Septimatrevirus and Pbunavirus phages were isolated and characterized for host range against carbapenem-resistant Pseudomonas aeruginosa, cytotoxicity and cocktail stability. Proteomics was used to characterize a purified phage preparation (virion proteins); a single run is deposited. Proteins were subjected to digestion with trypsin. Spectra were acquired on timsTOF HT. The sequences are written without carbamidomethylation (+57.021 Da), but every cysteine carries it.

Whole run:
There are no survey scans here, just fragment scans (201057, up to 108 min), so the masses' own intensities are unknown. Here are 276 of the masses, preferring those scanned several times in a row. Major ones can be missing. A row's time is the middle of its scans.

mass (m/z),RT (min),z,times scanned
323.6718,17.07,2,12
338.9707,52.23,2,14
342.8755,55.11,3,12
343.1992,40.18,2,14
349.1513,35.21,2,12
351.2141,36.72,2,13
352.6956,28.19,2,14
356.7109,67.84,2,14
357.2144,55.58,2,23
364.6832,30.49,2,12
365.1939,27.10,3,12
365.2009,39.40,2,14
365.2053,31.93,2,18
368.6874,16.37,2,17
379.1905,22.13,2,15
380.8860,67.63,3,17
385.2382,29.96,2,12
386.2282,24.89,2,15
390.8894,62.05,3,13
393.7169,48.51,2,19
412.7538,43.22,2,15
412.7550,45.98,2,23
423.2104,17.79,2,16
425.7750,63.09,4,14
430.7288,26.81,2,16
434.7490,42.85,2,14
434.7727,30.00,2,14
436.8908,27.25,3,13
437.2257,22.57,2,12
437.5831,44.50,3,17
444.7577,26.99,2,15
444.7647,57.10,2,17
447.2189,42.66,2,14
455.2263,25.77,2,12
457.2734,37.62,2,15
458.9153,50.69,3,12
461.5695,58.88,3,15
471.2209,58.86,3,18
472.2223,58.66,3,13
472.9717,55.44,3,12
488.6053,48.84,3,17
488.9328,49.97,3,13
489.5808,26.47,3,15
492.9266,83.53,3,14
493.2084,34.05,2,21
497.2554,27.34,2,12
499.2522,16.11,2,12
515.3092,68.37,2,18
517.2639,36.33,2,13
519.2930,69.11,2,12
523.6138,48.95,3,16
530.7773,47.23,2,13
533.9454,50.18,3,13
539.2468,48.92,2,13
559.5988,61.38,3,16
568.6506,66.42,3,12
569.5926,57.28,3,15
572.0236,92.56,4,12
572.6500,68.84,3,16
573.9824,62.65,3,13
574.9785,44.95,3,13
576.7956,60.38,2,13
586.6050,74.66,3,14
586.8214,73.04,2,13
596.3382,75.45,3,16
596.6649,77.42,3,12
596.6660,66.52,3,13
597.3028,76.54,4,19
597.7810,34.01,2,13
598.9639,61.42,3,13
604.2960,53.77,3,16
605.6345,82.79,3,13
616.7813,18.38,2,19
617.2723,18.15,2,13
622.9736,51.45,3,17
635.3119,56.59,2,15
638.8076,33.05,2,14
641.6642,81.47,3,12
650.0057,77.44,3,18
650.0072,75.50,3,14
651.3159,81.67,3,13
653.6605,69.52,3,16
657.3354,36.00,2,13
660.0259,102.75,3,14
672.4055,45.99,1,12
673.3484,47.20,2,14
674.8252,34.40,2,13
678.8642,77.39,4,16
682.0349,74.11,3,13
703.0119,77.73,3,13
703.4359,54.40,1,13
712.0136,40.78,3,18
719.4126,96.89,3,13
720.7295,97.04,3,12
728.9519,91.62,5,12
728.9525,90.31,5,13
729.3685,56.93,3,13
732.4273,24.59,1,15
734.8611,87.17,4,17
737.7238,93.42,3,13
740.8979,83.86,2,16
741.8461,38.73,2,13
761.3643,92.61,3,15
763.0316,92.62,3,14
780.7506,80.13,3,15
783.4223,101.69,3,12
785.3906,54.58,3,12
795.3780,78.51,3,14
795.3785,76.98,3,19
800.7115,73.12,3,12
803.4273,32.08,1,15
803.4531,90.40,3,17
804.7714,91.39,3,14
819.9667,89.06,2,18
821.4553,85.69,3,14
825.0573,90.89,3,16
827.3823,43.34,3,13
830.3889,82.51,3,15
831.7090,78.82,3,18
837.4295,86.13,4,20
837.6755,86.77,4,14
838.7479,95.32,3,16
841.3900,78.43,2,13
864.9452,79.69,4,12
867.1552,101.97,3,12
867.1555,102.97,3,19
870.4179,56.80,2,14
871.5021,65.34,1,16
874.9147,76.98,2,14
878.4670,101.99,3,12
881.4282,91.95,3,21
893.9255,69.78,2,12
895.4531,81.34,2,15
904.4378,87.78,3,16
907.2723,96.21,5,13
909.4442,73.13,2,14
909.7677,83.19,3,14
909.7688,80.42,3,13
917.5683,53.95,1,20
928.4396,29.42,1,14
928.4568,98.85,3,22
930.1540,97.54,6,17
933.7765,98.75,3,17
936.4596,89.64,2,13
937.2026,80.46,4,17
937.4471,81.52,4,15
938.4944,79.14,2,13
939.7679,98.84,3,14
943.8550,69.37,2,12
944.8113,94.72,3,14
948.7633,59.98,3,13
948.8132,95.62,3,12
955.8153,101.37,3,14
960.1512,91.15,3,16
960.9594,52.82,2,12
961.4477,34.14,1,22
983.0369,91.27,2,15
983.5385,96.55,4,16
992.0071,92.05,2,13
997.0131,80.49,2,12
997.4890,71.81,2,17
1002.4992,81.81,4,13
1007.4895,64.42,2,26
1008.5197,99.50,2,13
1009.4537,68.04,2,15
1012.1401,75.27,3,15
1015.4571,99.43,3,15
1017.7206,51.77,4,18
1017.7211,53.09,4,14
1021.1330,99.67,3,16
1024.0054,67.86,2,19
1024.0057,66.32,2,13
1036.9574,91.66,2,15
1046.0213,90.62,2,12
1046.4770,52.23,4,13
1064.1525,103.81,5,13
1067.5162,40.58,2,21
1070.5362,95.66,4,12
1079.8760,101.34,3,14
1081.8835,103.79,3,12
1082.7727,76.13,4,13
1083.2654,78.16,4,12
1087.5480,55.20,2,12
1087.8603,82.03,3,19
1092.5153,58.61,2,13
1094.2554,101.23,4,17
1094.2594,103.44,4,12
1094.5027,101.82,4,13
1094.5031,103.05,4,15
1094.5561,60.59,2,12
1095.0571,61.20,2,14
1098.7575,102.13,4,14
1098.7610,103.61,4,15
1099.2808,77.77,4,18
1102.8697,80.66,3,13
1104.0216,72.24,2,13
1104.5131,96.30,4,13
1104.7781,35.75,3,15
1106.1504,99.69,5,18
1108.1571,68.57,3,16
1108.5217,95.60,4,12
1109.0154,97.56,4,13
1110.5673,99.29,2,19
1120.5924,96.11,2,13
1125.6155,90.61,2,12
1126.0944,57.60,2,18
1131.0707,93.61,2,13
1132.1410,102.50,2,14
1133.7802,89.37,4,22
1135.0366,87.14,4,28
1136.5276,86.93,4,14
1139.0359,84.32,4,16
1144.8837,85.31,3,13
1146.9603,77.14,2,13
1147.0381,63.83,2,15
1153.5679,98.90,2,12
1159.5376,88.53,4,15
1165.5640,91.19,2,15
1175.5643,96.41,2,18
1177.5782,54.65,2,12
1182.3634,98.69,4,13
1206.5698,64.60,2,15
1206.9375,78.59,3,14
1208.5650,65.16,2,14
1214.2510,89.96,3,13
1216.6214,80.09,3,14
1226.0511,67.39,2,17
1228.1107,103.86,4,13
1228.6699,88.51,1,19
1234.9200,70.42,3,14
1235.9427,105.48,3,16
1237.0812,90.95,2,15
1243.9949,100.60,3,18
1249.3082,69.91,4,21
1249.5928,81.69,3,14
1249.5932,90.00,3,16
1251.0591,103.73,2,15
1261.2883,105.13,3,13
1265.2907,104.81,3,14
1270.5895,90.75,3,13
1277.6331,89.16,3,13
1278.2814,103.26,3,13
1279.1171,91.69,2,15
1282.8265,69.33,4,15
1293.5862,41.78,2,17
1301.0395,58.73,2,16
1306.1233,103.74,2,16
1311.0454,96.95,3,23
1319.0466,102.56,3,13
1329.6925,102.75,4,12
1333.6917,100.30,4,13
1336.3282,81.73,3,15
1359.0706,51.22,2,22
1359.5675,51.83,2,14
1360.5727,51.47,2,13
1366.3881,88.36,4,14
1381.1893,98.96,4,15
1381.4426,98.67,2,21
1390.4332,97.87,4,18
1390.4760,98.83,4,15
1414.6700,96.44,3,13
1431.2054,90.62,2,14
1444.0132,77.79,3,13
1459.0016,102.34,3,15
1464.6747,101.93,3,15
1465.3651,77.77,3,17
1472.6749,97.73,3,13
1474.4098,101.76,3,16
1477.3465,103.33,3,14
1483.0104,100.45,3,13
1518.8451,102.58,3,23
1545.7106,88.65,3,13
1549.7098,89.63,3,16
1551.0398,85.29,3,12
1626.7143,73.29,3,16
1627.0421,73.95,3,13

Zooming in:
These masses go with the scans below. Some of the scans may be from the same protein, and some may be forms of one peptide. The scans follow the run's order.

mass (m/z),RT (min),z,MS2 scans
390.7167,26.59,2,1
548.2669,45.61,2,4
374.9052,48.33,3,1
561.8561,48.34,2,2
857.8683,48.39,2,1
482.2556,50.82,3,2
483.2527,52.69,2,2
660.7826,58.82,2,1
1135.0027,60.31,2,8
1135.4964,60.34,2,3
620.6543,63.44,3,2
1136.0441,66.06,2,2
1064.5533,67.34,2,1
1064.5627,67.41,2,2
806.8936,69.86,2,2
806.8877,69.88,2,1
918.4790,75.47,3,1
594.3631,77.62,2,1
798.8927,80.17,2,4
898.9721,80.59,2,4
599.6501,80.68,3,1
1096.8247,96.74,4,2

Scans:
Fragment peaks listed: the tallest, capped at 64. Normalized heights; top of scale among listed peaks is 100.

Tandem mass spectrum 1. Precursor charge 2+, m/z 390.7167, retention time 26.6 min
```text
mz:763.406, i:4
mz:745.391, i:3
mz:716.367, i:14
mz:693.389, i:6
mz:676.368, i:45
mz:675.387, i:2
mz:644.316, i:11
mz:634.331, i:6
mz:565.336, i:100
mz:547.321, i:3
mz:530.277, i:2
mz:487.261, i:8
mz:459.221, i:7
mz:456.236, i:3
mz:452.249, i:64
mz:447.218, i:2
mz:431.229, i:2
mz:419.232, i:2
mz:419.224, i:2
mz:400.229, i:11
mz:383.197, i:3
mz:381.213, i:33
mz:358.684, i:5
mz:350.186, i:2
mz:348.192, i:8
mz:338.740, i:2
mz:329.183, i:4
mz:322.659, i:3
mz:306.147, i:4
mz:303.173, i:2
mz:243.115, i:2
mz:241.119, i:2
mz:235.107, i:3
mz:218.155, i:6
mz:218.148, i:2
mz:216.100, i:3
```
Interpretation: SQIAYAK
Match probability: 99%
What each peak is:
y5+	565.336
y4+	452.249
y6-NH3+	676.368
y3+	381.213
internal-IAY	348.192
b6+	634.331
y6+	693.389
internal-AYA	306.147
b3+	329.183
b2+	216.100
b4-NH3+	383.197
internal-AY	235.107
internal-IAYA	419.232
y2+	218.148

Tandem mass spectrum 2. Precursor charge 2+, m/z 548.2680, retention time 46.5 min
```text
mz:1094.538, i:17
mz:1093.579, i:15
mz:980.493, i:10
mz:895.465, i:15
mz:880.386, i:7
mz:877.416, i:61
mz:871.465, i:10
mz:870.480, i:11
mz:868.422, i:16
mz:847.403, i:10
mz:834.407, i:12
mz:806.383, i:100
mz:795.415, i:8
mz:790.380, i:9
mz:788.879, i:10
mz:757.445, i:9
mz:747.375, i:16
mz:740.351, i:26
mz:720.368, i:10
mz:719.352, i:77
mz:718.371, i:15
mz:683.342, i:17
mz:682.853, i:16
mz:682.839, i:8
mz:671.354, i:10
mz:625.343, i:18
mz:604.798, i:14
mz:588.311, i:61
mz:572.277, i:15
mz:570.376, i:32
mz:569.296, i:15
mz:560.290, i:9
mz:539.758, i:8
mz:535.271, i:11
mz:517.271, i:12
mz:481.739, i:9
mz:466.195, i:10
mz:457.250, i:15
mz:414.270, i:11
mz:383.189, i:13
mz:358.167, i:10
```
Interpretation: AFASMADQVR
Match probability: 95%
What each peak is:
y7+	806.383
y6+	719.352
y5+	588.311
y8+	877.416
y4+	517.271
precursor-NH3++	539.758

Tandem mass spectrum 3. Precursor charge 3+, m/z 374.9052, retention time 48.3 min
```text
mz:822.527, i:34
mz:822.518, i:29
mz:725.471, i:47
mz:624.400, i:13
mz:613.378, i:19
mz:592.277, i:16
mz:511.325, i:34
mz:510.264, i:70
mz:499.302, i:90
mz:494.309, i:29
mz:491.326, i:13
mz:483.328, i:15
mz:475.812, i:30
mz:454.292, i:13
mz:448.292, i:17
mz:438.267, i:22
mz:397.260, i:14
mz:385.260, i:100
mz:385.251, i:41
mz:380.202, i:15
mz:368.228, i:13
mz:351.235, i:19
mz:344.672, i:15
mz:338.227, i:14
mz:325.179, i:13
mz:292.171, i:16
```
Interpretation: ATKPLLNPLR
Match probability: 99%
What each peak is:
y3+	385.260
y4+	499.302
y6+	725.471
b5+	511.325
y8++	475.812
y7+	822.518
a5+	483.328
b6+	624.400
y3-NH3+	368.228

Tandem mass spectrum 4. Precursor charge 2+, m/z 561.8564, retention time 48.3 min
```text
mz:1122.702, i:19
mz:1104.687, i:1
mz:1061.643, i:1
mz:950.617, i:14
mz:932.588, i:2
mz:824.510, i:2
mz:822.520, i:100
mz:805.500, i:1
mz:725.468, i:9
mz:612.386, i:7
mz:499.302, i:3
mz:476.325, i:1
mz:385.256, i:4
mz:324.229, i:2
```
The same neutral mass as scan 3, at another charge and at about the same time. Recurring here: scan 3's y3+, y4+, y6+ and y7+.
Interpretation: ATKPLLNPLR
Match probability: 99%
What each peak is:
y7+	822.520
precursor+	1122.702
y8+	950.617
y6+	725.468
y5+	612.386
y3+	385.256
y4+	499.302
internal-PLL	324.229
y7-NH3+	805.500

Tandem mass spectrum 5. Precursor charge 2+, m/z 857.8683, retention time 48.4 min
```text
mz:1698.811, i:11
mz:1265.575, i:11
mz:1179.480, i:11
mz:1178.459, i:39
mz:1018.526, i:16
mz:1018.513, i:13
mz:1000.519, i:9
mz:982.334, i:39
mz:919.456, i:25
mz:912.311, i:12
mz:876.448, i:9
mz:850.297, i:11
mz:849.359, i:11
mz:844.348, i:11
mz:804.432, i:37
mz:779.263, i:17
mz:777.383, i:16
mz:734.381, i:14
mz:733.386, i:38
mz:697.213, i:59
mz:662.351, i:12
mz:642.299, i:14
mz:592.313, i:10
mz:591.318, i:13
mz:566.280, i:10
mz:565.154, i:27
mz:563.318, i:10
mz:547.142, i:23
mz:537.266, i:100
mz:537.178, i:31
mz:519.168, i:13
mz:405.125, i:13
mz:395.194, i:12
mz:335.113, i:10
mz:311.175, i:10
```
Interpretation: AAPAPEPVADVCSDSDN
Match probability: 99%
What each peak is:
b6+	537.266
y6+	697.213
y9+	982.334
y11+	1178.459
b8+	733.386
b9+	804.432
y5+	537.178
b10+	919.456
y7-NH3+	779.263
b11+	1018.526
y5-H2O+	519.168
internal-SDSD	405.125
internal-PAPE	395.194
precursor-NH3++	849.359
b13+	1265.575
y3+	335.113
b4+	311.175
b11-H2O+	1000.519

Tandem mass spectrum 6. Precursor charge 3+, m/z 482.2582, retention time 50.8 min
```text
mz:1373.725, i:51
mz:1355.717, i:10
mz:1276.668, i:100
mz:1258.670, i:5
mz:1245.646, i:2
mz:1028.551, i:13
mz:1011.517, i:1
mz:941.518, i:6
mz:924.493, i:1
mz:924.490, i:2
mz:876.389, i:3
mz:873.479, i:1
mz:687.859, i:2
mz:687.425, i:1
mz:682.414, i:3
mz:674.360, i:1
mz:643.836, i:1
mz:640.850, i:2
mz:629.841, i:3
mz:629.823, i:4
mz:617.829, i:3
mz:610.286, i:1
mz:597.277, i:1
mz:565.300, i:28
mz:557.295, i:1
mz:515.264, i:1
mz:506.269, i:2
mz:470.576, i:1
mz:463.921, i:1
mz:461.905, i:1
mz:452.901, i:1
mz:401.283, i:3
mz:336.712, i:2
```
Interpretation: APFTSPGDRDLIR
Match probability: 99%
What each peak is:
y11+	1276.668
y12+	1373.725
y10++	565.300
y9+	1028.551
y12-H2O+	1355.717
y8+	941.518
y5++	336.712
y8-NH3+	924.490
y9-NH3++	506.269
y9-NH3+	1011.517

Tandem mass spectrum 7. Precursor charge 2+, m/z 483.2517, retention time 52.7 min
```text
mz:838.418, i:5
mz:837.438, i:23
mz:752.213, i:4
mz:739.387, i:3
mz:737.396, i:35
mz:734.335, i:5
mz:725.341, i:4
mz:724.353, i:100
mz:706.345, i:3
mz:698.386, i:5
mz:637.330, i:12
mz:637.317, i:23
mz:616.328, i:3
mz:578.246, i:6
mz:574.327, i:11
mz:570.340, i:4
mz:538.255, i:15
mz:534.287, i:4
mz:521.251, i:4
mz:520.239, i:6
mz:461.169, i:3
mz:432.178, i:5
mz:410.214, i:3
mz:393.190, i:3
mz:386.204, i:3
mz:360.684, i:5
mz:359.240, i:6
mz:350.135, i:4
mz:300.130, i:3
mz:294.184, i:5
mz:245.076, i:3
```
Interpretation: GAISVEDFK
Match probability: 98%
Source protein: Phage protein (A0A6M4B7I5, Pseudomonas phage Epa15)
What each peak is:
y6+	724.353
y5+	637.317
y7+	837.438
y4+	538.255
y4-H2O+	520.239
y2+	294.184
internal-ED	245.076
y6-H2O+	706.345
y7-H2O++	410.214

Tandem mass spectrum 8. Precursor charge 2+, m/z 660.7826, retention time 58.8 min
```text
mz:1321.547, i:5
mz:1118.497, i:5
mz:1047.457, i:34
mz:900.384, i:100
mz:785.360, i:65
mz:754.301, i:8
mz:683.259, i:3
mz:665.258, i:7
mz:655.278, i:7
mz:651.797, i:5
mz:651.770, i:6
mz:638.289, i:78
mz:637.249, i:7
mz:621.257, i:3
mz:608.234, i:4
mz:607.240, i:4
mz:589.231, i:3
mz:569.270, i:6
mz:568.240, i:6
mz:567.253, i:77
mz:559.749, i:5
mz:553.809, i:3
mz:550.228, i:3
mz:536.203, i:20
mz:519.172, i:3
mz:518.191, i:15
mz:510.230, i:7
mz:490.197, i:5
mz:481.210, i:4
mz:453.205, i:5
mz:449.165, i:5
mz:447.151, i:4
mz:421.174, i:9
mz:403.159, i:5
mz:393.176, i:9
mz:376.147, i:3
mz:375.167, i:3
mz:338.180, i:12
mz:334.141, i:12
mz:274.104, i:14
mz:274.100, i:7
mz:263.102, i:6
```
Interpretation: SDAFDFAGGDYR
Match probability: 99%
What each peak is:
y8+	900.384
y6+	638.289
y5+	567.253
y7+	785.360
y9+	1047.457
b5+	536.203
b5-H2O+	518.191
b3+	274.104
internal-DAF	334.141
y2+	338.180
y7++	393.176
b4+	421.174
b7+	754.301
b6-H2O+	665.258
y4+	510.230
precursor-H2O++	651.770
internal-FD	263.102
b4-H2O+	403.159
y3+	453.205
y10++	559.749
internal-DAFD	449.165
y10+	1118.497
internal-AFDF	481.210
y6-NH3+	621.257
b6+	683.259
y5-NH3+	550.228

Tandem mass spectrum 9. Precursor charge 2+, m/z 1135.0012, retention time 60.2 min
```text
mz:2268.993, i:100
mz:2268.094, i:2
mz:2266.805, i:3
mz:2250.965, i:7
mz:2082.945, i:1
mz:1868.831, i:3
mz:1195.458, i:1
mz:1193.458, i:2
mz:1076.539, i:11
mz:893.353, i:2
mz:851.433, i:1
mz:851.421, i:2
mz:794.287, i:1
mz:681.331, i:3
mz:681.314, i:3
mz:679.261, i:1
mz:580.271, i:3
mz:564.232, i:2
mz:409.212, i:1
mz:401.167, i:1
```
Interpretation: ADDVYDDVDGQPQGLTGNDFK
Match probability: 99%
What each peak is:
precursor+	2268.993
y10+	1076.539
y17+	1868.831
y5+	580.271
y6+	681.314
b11+	1193.458
b8+	893.353
y8+	851.421
b5+	564.232
b6+	679.261
y3+	409.212
y19+	2082.945
b4+	401.167
b7+	794.287

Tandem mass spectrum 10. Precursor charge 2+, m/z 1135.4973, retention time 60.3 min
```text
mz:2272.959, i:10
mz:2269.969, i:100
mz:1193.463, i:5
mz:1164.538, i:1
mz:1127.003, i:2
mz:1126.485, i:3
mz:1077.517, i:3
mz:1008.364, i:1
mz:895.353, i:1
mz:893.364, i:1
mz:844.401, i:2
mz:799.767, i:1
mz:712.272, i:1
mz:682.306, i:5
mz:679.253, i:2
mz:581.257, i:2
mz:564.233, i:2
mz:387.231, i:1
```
Relative to scan 9, the neutral mass is about 0.99 Da heavier. Shared peaks include that scan's b5+, b6+, b8+ and b11+. Shifted by that mass: scan 9's y5+ to 581.257, y6+ to 682.306, y10+ to 1077.517.
Interpretation: ADDVYDDVDGQPQGLTGN(deam)DFK
Match probability: 85%
What each peak is:
precursor+	2269.969
b11+	1193.463
y6+	682.306
y10+	1077.517
precursor-H2O++	1126.485
b6+	679.253
b5+	564.233
y5+	581.257
b8+	893.364
b9+	1008.364

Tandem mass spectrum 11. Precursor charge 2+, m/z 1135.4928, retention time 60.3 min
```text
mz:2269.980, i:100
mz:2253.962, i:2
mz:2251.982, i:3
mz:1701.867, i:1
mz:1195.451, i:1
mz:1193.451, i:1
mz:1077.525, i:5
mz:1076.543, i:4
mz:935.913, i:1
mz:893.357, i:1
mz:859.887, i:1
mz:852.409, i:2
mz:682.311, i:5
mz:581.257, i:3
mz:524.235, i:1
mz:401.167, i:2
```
The same precursor as scan 10 and at about the same time. Recurring here: that scan's b8+, b11+, y5+, y6+ and y10+.
Interpretation: ADDVYDDVDGQPQGLTGN(deam)DFK
Match probability: 85%
What each peak is:
precursor+	2269.980
y10+	1077.525
y6+	682.311
y5+	581.257
y8+	852.409
b4+	401.167
b11+	1193.451
b8+	893.357
y4+	524.235

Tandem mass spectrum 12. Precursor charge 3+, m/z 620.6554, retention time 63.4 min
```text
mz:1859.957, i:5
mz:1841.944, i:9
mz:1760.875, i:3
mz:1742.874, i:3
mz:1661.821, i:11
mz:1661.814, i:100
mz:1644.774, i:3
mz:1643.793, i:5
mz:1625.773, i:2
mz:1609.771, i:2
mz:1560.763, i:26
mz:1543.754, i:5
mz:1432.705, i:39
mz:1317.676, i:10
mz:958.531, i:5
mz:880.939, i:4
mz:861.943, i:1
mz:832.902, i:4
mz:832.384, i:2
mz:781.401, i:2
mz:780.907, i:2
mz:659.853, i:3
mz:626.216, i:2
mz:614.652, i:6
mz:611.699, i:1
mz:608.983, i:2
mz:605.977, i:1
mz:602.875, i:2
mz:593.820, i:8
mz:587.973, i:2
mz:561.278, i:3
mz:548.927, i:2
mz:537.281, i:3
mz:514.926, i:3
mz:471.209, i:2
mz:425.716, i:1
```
Interpretation: VVTQDMIDQLRPGMTR
Match probability: 99%
What each peak is:
y14+	1661.814
y12+	1432.705
y13+	1560.763
y11+	1317.676
y10++	593.820
precursor-H2O+++	614.652
y8+	958.531
y13-NH3+	1543.754
precursor+	1859.957
y14-H2O+	1643.793
y15++	880.939
y5+	561.278
y15-H2O+	1742.874
y9++	537.281
y15+	1760.875
y14-NH3+	1644.774

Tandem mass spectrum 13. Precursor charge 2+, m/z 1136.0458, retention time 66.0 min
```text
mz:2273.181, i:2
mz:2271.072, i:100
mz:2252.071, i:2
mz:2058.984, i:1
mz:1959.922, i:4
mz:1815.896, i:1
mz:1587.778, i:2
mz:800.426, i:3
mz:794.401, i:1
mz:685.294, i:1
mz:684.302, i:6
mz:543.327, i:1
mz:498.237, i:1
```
Interpretation: DPVWGEPCASATTVAADPTAVR
Match probability: 90%
What each peak is:
precursor+	2271.072
b6+	684.302
y19+	1959.922
y8+	800.426
y16+	1587.778
y5+	543.327
y16++	794.401
b4+	498.237
y20+	2058.984

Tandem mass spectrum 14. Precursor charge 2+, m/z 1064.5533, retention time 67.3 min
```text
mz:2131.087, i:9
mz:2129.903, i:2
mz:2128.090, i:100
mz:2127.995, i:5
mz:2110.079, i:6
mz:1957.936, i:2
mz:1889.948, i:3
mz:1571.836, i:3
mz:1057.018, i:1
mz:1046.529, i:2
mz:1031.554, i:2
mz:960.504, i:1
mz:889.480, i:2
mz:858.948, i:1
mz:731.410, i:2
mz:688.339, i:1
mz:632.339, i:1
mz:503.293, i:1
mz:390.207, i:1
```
Interpretation: EPSVSGPGTVSVAASAVELNTR
Match probability: 90%
What each peak is:
precursor+	2128.090
y16+	1571.836
y8+	889.480
y6+	731.410
y10+	1031.554
y5+	632.339
y4+	503.293
y9+	960.504
y3+	390.207

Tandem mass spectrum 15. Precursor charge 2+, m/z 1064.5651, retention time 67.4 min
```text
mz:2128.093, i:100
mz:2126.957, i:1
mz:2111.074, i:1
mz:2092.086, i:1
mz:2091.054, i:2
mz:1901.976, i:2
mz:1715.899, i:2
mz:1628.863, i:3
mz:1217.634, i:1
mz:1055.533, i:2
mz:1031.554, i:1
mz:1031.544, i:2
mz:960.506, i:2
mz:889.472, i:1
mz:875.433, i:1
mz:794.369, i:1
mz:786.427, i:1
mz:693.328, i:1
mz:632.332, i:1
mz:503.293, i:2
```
The same precursor as scan 14 and at about the same time. Recurring here: that scan's y4+, y5+, y8+, y9+ and y10+.
Interpretation: EPSVSGPGTVSVAASAVELNTR
Match probability: 90%
What each peak is:
precursor+	2128.093
y17+	1628.863
y20+	1901.976
y18+	1715.899
precursor-H2O++	1055.533
y4+	503.293
y10+	1031.544
y9+	960.506
b9-H2O+	794.369
y16++	786.427
y5+	632.332
b8-H2O+	693.328
y12+	1217.634
y8+	889.472

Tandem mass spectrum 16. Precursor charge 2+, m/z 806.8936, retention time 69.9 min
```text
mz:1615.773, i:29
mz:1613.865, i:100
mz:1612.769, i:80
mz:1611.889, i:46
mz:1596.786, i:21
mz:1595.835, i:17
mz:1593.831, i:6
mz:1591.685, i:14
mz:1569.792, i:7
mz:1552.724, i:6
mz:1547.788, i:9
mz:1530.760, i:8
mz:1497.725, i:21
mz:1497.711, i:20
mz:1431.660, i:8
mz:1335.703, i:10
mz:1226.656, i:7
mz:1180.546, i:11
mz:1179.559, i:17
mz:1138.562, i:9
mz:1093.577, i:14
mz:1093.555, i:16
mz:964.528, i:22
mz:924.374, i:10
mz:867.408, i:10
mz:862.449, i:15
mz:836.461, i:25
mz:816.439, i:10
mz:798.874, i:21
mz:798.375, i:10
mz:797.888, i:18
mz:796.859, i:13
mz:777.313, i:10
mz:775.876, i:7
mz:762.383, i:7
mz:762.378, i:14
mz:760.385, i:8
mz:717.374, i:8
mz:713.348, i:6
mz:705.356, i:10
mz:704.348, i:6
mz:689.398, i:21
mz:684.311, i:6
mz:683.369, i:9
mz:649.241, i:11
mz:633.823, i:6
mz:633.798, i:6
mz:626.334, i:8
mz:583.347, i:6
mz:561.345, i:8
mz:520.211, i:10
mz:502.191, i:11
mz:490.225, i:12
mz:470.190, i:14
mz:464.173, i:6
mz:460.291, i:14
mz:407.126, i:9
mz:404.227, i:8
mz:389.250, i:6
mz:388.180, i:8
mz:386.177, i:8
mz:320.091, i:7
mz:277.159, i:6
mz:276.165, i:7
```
Interpretation: N(deam)GM(ox)SLEQFQTALTR
Match probability: 98%
What each peak is:
precursor+	1612.769
y7+	836.461
y8+	964.528
y13+	1497.725
y6+	689.398
precursor-H2O++	797.888
y9+	1093.555
y4+	460.291
b6+	649.241
b5-H2O+	502.191
b7+	777.313
b8+	924.374
b5+	520.211
precursor-NH3++	798.375
b4+	407.126
y5+	561.345
y2+	276.165
b3+	320.091
y3+	389.250

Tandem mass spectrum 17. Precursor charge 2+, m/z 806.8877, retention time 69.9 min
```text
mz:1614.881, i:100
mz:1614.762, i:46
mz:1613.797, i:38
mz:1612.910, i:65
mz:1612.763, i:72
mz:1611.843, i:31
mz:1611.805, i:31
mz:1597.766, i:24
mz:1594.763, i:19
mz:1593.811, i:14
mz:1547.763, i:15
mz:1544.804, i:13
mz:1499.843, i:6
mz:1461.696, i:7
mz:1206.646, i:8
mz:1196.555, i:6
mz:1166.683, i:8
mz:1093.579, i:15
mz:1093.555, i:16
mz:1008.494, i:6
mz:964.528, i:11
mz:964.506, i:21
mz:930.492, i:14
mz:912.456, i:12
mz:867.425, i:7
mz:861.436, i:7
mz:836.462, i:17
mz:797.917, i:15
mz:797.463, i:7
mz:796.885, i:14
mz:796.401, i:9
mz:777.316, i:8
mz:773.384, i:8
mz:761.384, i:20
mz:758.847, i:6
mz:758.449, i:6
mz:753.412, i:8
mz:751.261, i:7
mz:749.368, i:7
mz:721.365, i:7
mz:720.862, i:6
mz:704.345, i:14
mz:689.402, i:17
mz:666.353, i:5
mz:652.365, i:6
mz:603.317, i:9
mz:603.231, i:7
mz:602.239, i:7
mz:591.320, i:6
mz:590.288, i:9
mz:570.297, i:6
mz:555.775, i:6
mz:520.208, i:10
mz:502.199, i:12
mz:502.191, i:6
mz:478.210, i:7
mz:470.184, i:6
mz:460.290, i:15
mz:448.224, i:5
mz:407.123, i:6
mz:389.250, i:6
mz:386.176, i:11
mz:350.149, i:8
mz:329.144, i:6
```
Same precursor as scan 16 and at about the same time. Shared peaks include that scan's b5+, b7+, y3+, y4+, y6+, y7+, y8+ and y9+.
Interpretation: N(deam)GM(ox)SLEQFQTALTR
Match probability: 90%
What each peak is:
precursor+	1612.763
y7+	836.462
y6+	689.402
y9+	1093.555
y4+	460.290
b5-H2O+	502.199
y8+	964.528
b5+	520.208
y10+	1206.646
b7+	777.316
y13++	749.368
y12++ isotope	721.365
y3+	389.250
b4+	407.123
y12++	720.862

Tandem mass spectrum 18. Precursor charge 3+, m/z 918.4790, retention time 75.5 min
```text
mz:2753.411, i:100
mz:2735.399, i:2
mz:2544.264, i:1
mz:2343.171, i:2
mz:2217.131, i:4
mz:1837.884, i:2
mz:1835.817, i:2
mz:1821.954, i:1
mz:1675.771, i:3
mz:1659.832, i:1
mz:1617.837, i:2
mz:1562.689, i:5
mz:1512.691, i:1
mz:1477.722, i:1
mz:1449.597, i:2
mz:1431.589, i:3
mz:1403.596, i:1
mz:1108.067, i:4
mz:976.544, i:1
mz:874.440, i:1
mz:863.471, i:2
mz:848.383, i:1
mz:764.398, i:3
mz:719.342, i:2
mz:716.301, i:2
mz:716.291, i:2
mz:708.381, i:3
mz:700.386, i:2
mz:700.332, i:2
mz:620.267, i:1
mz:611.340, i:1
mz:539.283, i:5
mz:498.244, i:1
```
Interpretation: PLAQEPGAVLCPADGAISQLGPIEHGR
Match probability: 90%
What each peak is:
precursor+	2753.411
b5+	539.283
y22++	1108.067
b8+	764.398
y6+	708.381
y16+	1617.837
b9+	863.471
b10+	976.544
y4+	498.244

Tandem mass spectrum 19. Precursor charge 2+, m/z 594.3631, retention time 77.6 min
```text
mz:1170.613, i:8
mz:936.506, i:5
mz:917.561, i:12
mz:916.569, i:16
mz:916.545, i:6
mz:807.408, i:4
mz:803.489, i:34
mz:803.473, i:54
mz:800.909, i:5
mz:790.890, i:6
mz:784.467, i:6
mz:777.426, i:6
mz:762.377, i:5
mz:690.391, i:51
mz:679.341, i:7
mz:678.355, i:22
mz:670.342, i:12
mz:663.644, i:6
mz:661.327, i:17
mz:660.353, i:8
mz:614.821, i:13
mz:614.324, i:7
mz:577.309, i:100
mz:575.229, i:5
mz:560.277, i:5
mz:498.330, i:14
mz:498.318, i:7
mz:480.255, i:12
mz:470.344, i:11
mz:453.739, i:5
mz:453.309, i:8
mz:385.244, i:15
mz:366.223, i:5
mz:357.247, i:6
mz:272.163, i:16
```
Interpretation: TGLLIIPAAYR
Match probability: 99%
Source protein: Phage protein (A0A6M4B7I5, Pseudomonas phage Epa15)
What each peak is:
y5+	577.309
y7+	803.473
y6+	690.391
b3+	272.163
y8+	916.569
b4+	385.244
b5+	498.330
y4+	480.255
a4+	357.247
y5-NH3+	560.277
Probably mixed in: QLHLADVELEGPHTELLFGEK/4 at m/z 594.56, with b6+ 678.355, b7+ 777.426, y8+ 936.506, y10+ 1170.613

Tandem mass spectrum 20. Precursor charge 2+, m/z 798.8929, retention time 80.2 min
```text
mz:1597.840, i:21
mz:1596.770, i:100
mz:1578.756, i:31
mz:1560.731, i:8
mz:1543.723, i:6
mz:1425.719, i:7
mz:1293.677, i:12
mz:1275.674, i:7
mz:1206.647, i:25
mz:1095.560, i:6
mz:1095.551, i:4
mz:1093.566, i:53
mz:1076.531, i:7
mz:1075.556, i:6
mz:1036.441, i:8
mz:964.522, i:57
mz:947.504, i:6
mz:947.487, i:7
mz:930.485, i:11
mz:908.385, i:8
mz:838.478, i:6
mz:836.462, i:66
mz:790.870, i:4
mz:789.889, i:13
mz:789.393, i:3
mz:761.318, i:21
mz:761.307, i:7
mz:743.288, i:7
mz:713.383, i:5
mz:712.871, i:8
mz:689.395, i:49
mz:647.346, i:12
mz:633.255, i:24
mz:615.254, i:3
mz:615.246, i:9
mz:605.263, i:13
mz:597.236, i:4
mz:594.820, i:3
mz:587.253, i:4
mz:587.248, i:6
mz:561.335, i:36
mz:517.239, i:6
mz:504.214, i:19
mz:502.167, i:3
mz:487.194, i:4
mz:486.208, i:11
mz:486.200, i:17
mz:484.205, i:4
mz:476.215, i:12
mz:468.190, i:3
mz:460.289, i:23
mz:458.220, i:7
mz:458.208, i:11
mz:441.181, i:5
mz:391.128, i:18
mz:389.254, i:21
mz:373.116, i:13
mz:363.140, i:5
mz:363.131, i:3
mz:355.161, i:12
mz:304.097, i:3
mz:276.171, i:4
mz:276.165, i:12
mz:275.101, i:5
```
Against scan 17, this peptide measures about 15.99 Da lighter. Shared peaks include that scan's y3+, y4+, y6+, y7+, y8+, y9+ and y10+. Moved by the same mass, divided by the ion's charge: scan 17's b4+ to 391.128, b5+ to 504.214, b7+ to 761.318, y12++ to 712.871.
Interpretation: N(deam)GMSLEQFQTALTR
Match probability: 99%
What each peak is:
precursor+	1596.770
y7+	836.462
y8+	964.522
y9+	1093.566
y6+	689.395
y5+	561.335
y10+	1206.647
b6+	633.255
y4+	460.289
b7+	761.318
y3+	389.254
b5+	504.214
b4+	391.128
b5-H2O+	486.200
precursor-H2O++	789.889
b4-H2O+	373.116
a6+	605.263
y11+	1293.677
y2+	276.165
y11++	647.346
a5+	476.215
b6-H2O+	615.246
b9+	1036.441
y12++	712.871
b8+	908.385
y11-H2O+	1275.674
y8-NH3+	947.487
y9-NH3+	1076.531
y9-H2O+	1075.556
b5-NH3+	487.194
a4+	363.131
y10-H2O++	594.820
b3+	304.097

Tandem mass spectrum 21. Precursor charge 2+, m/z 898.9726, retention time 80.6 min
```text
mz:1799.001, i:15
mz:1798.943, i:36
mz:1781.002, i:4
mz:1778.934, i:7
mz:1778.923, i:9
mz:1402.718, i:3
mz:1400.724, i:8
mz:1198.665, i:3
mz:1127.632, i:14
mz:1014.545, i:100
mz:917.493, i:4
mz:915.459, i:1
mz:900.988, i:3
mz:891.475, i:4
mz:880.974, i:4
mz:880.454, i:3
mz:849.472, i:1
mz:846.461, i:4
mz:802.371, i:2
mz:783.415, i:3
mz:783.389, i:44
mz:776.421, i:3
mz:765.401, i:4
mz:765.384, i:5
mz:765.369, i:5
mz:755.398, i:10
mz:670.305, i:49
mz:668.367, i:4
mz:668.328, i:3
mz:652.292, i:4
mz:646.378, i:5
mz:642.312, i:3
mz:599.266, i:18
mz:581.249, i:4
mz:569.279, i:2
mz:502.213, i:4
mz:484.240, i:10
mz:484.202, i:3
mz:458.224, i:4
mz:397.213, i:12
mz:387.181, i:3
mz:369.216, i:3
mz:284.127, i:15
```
Interpretation: DPALSDALPAAEDIASIK
Match probability: 99%
What each peak is:
y10+	1014.545
b7+	670.305
b8+	783.389
b6+	599.266
b3+	284.127
y11+	1127.632
b4+	397.213
a8+	755.398
b5+	484.240
y14+	1400.724
b8-H2O+	765.384
y6+	646.378
b7-H2O+	652.292
y9+	917.493
y8+	846.461
b6-H2O+	581.249
a7+	642.312
y12+	1198.665
a4+	369.216
b9+	880.454
internal-PAAED	484.202

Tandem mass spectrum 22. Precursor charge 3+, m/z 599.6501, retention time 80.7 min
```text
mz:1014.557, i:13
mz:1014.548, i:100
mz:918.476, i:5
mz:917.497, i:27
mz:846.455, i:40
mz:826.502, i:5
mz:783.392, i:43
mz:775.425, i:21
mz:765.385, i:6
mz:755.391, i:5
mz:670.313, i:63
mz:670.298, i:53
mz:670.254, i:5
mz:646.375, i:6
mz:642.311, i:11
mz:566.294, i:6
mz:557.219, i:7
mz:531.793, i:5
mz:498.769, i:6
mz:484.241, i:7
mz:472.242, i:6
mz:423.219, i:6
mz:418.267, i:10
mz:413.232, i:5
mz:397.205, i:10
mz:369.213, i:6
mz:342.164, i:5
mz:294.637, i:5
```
Same neutral mass as scan 21, in a different charge state and at about the same time. Recurring here: that scan's b4+, b5+, b7+, b8+, y6+, y8+, y9+ and y10+.
Interpretation: DPALSDALPAAEDIASIK
Match probability: 99%
What each peak is:
y10+	1014.548
b7+	670.298
b8+	783.392
y8+	846.455
y9+	917.497
y7+	775.425
a7+	642.311
b4+	397.205
y4+	418.267
b5+	484.241
b8-H2O+	765.385
a4+	369.213
y10-H2O++	498.769
y6+	646.375
a8+	755.391

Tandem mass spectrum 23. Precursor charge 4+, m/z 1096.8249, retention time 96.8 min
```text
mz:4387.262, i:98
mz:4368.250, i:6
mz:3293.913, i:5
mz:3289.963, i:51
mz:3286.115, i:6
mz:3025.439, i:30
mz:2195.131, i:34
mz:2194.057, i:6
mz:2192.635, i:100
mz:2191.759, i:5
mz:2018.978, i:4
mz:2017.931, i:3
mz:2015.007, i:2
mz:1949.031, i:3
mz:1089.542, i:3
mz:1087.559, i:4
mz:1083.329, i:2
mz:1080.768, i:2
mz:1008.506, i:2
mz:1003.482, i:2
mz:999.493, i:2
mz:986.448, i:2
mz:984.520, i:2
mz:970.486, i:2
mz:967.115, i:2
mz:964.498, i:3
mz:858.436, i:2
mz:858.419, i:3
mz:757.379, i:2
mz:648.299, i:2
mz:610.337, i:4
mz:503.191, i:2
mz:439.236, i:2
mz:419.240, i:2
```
Interpretation: none found

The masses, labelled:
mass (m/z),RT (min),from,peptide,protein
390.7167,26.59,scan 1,SQIAYAK,-
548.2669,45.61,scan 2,AFASMADQVR,-
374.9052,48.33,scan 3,ATKPLLNPLR,-
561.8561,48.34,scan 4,ATKPLLNPLR,-
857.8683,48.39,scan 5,AAPAPEPVADVCSDSDN,-
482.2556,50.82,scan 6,APFTSPGDRDLIR,-
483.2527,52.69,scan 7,GAISVEDFK,Phage protein (A0A6M4B7I5)
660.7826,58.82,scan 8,SDAFDFAGGDYR,-
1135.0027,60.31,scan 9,ADDVYDDVDGQPQGLTGNDFK,-
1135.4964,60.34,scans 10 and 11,ADDVYDDVDGQPQGLTGN(deam)DFK,-
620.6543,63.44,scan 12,VVTQDMIDQLRPGMTR,-
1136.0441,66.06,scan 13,DPVWGEPCASATTVAADPTAVR,-
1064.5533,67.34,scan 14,EPSVSGPGTVSVAASAVELNTR,-
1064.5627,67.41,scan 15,EPSVSGPGTVSVAASAVELNTR,-
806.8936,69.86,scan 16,N(deam)GM(ox)SLEQFQTALTR,-
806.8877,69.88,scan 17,N(deam)GM(ox)SLEQFQTALTR,-
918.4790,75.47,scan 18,PLAQEPGAVLCPADGAISQLGPIEHGR,-
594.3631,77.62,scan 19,TGLLIIPAAYR,Phage protein (A0A6M4B7I5)
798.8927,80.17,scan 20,N(deam)GMSLEQFQTALTR,-
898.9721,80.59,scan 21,DPALSDALPAAEDIASIK,-
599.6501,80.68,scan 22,DPALSDALPAAEDIASIK,-
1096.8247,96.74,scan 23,unknown,-

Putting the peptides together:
- Scans 7 and 19: 2 peptides of Phage protein (A0A6M4B7I5, Pseudomonas phage Epa15). These scans cover residues 98-108 and 125-133 of its 299 residues.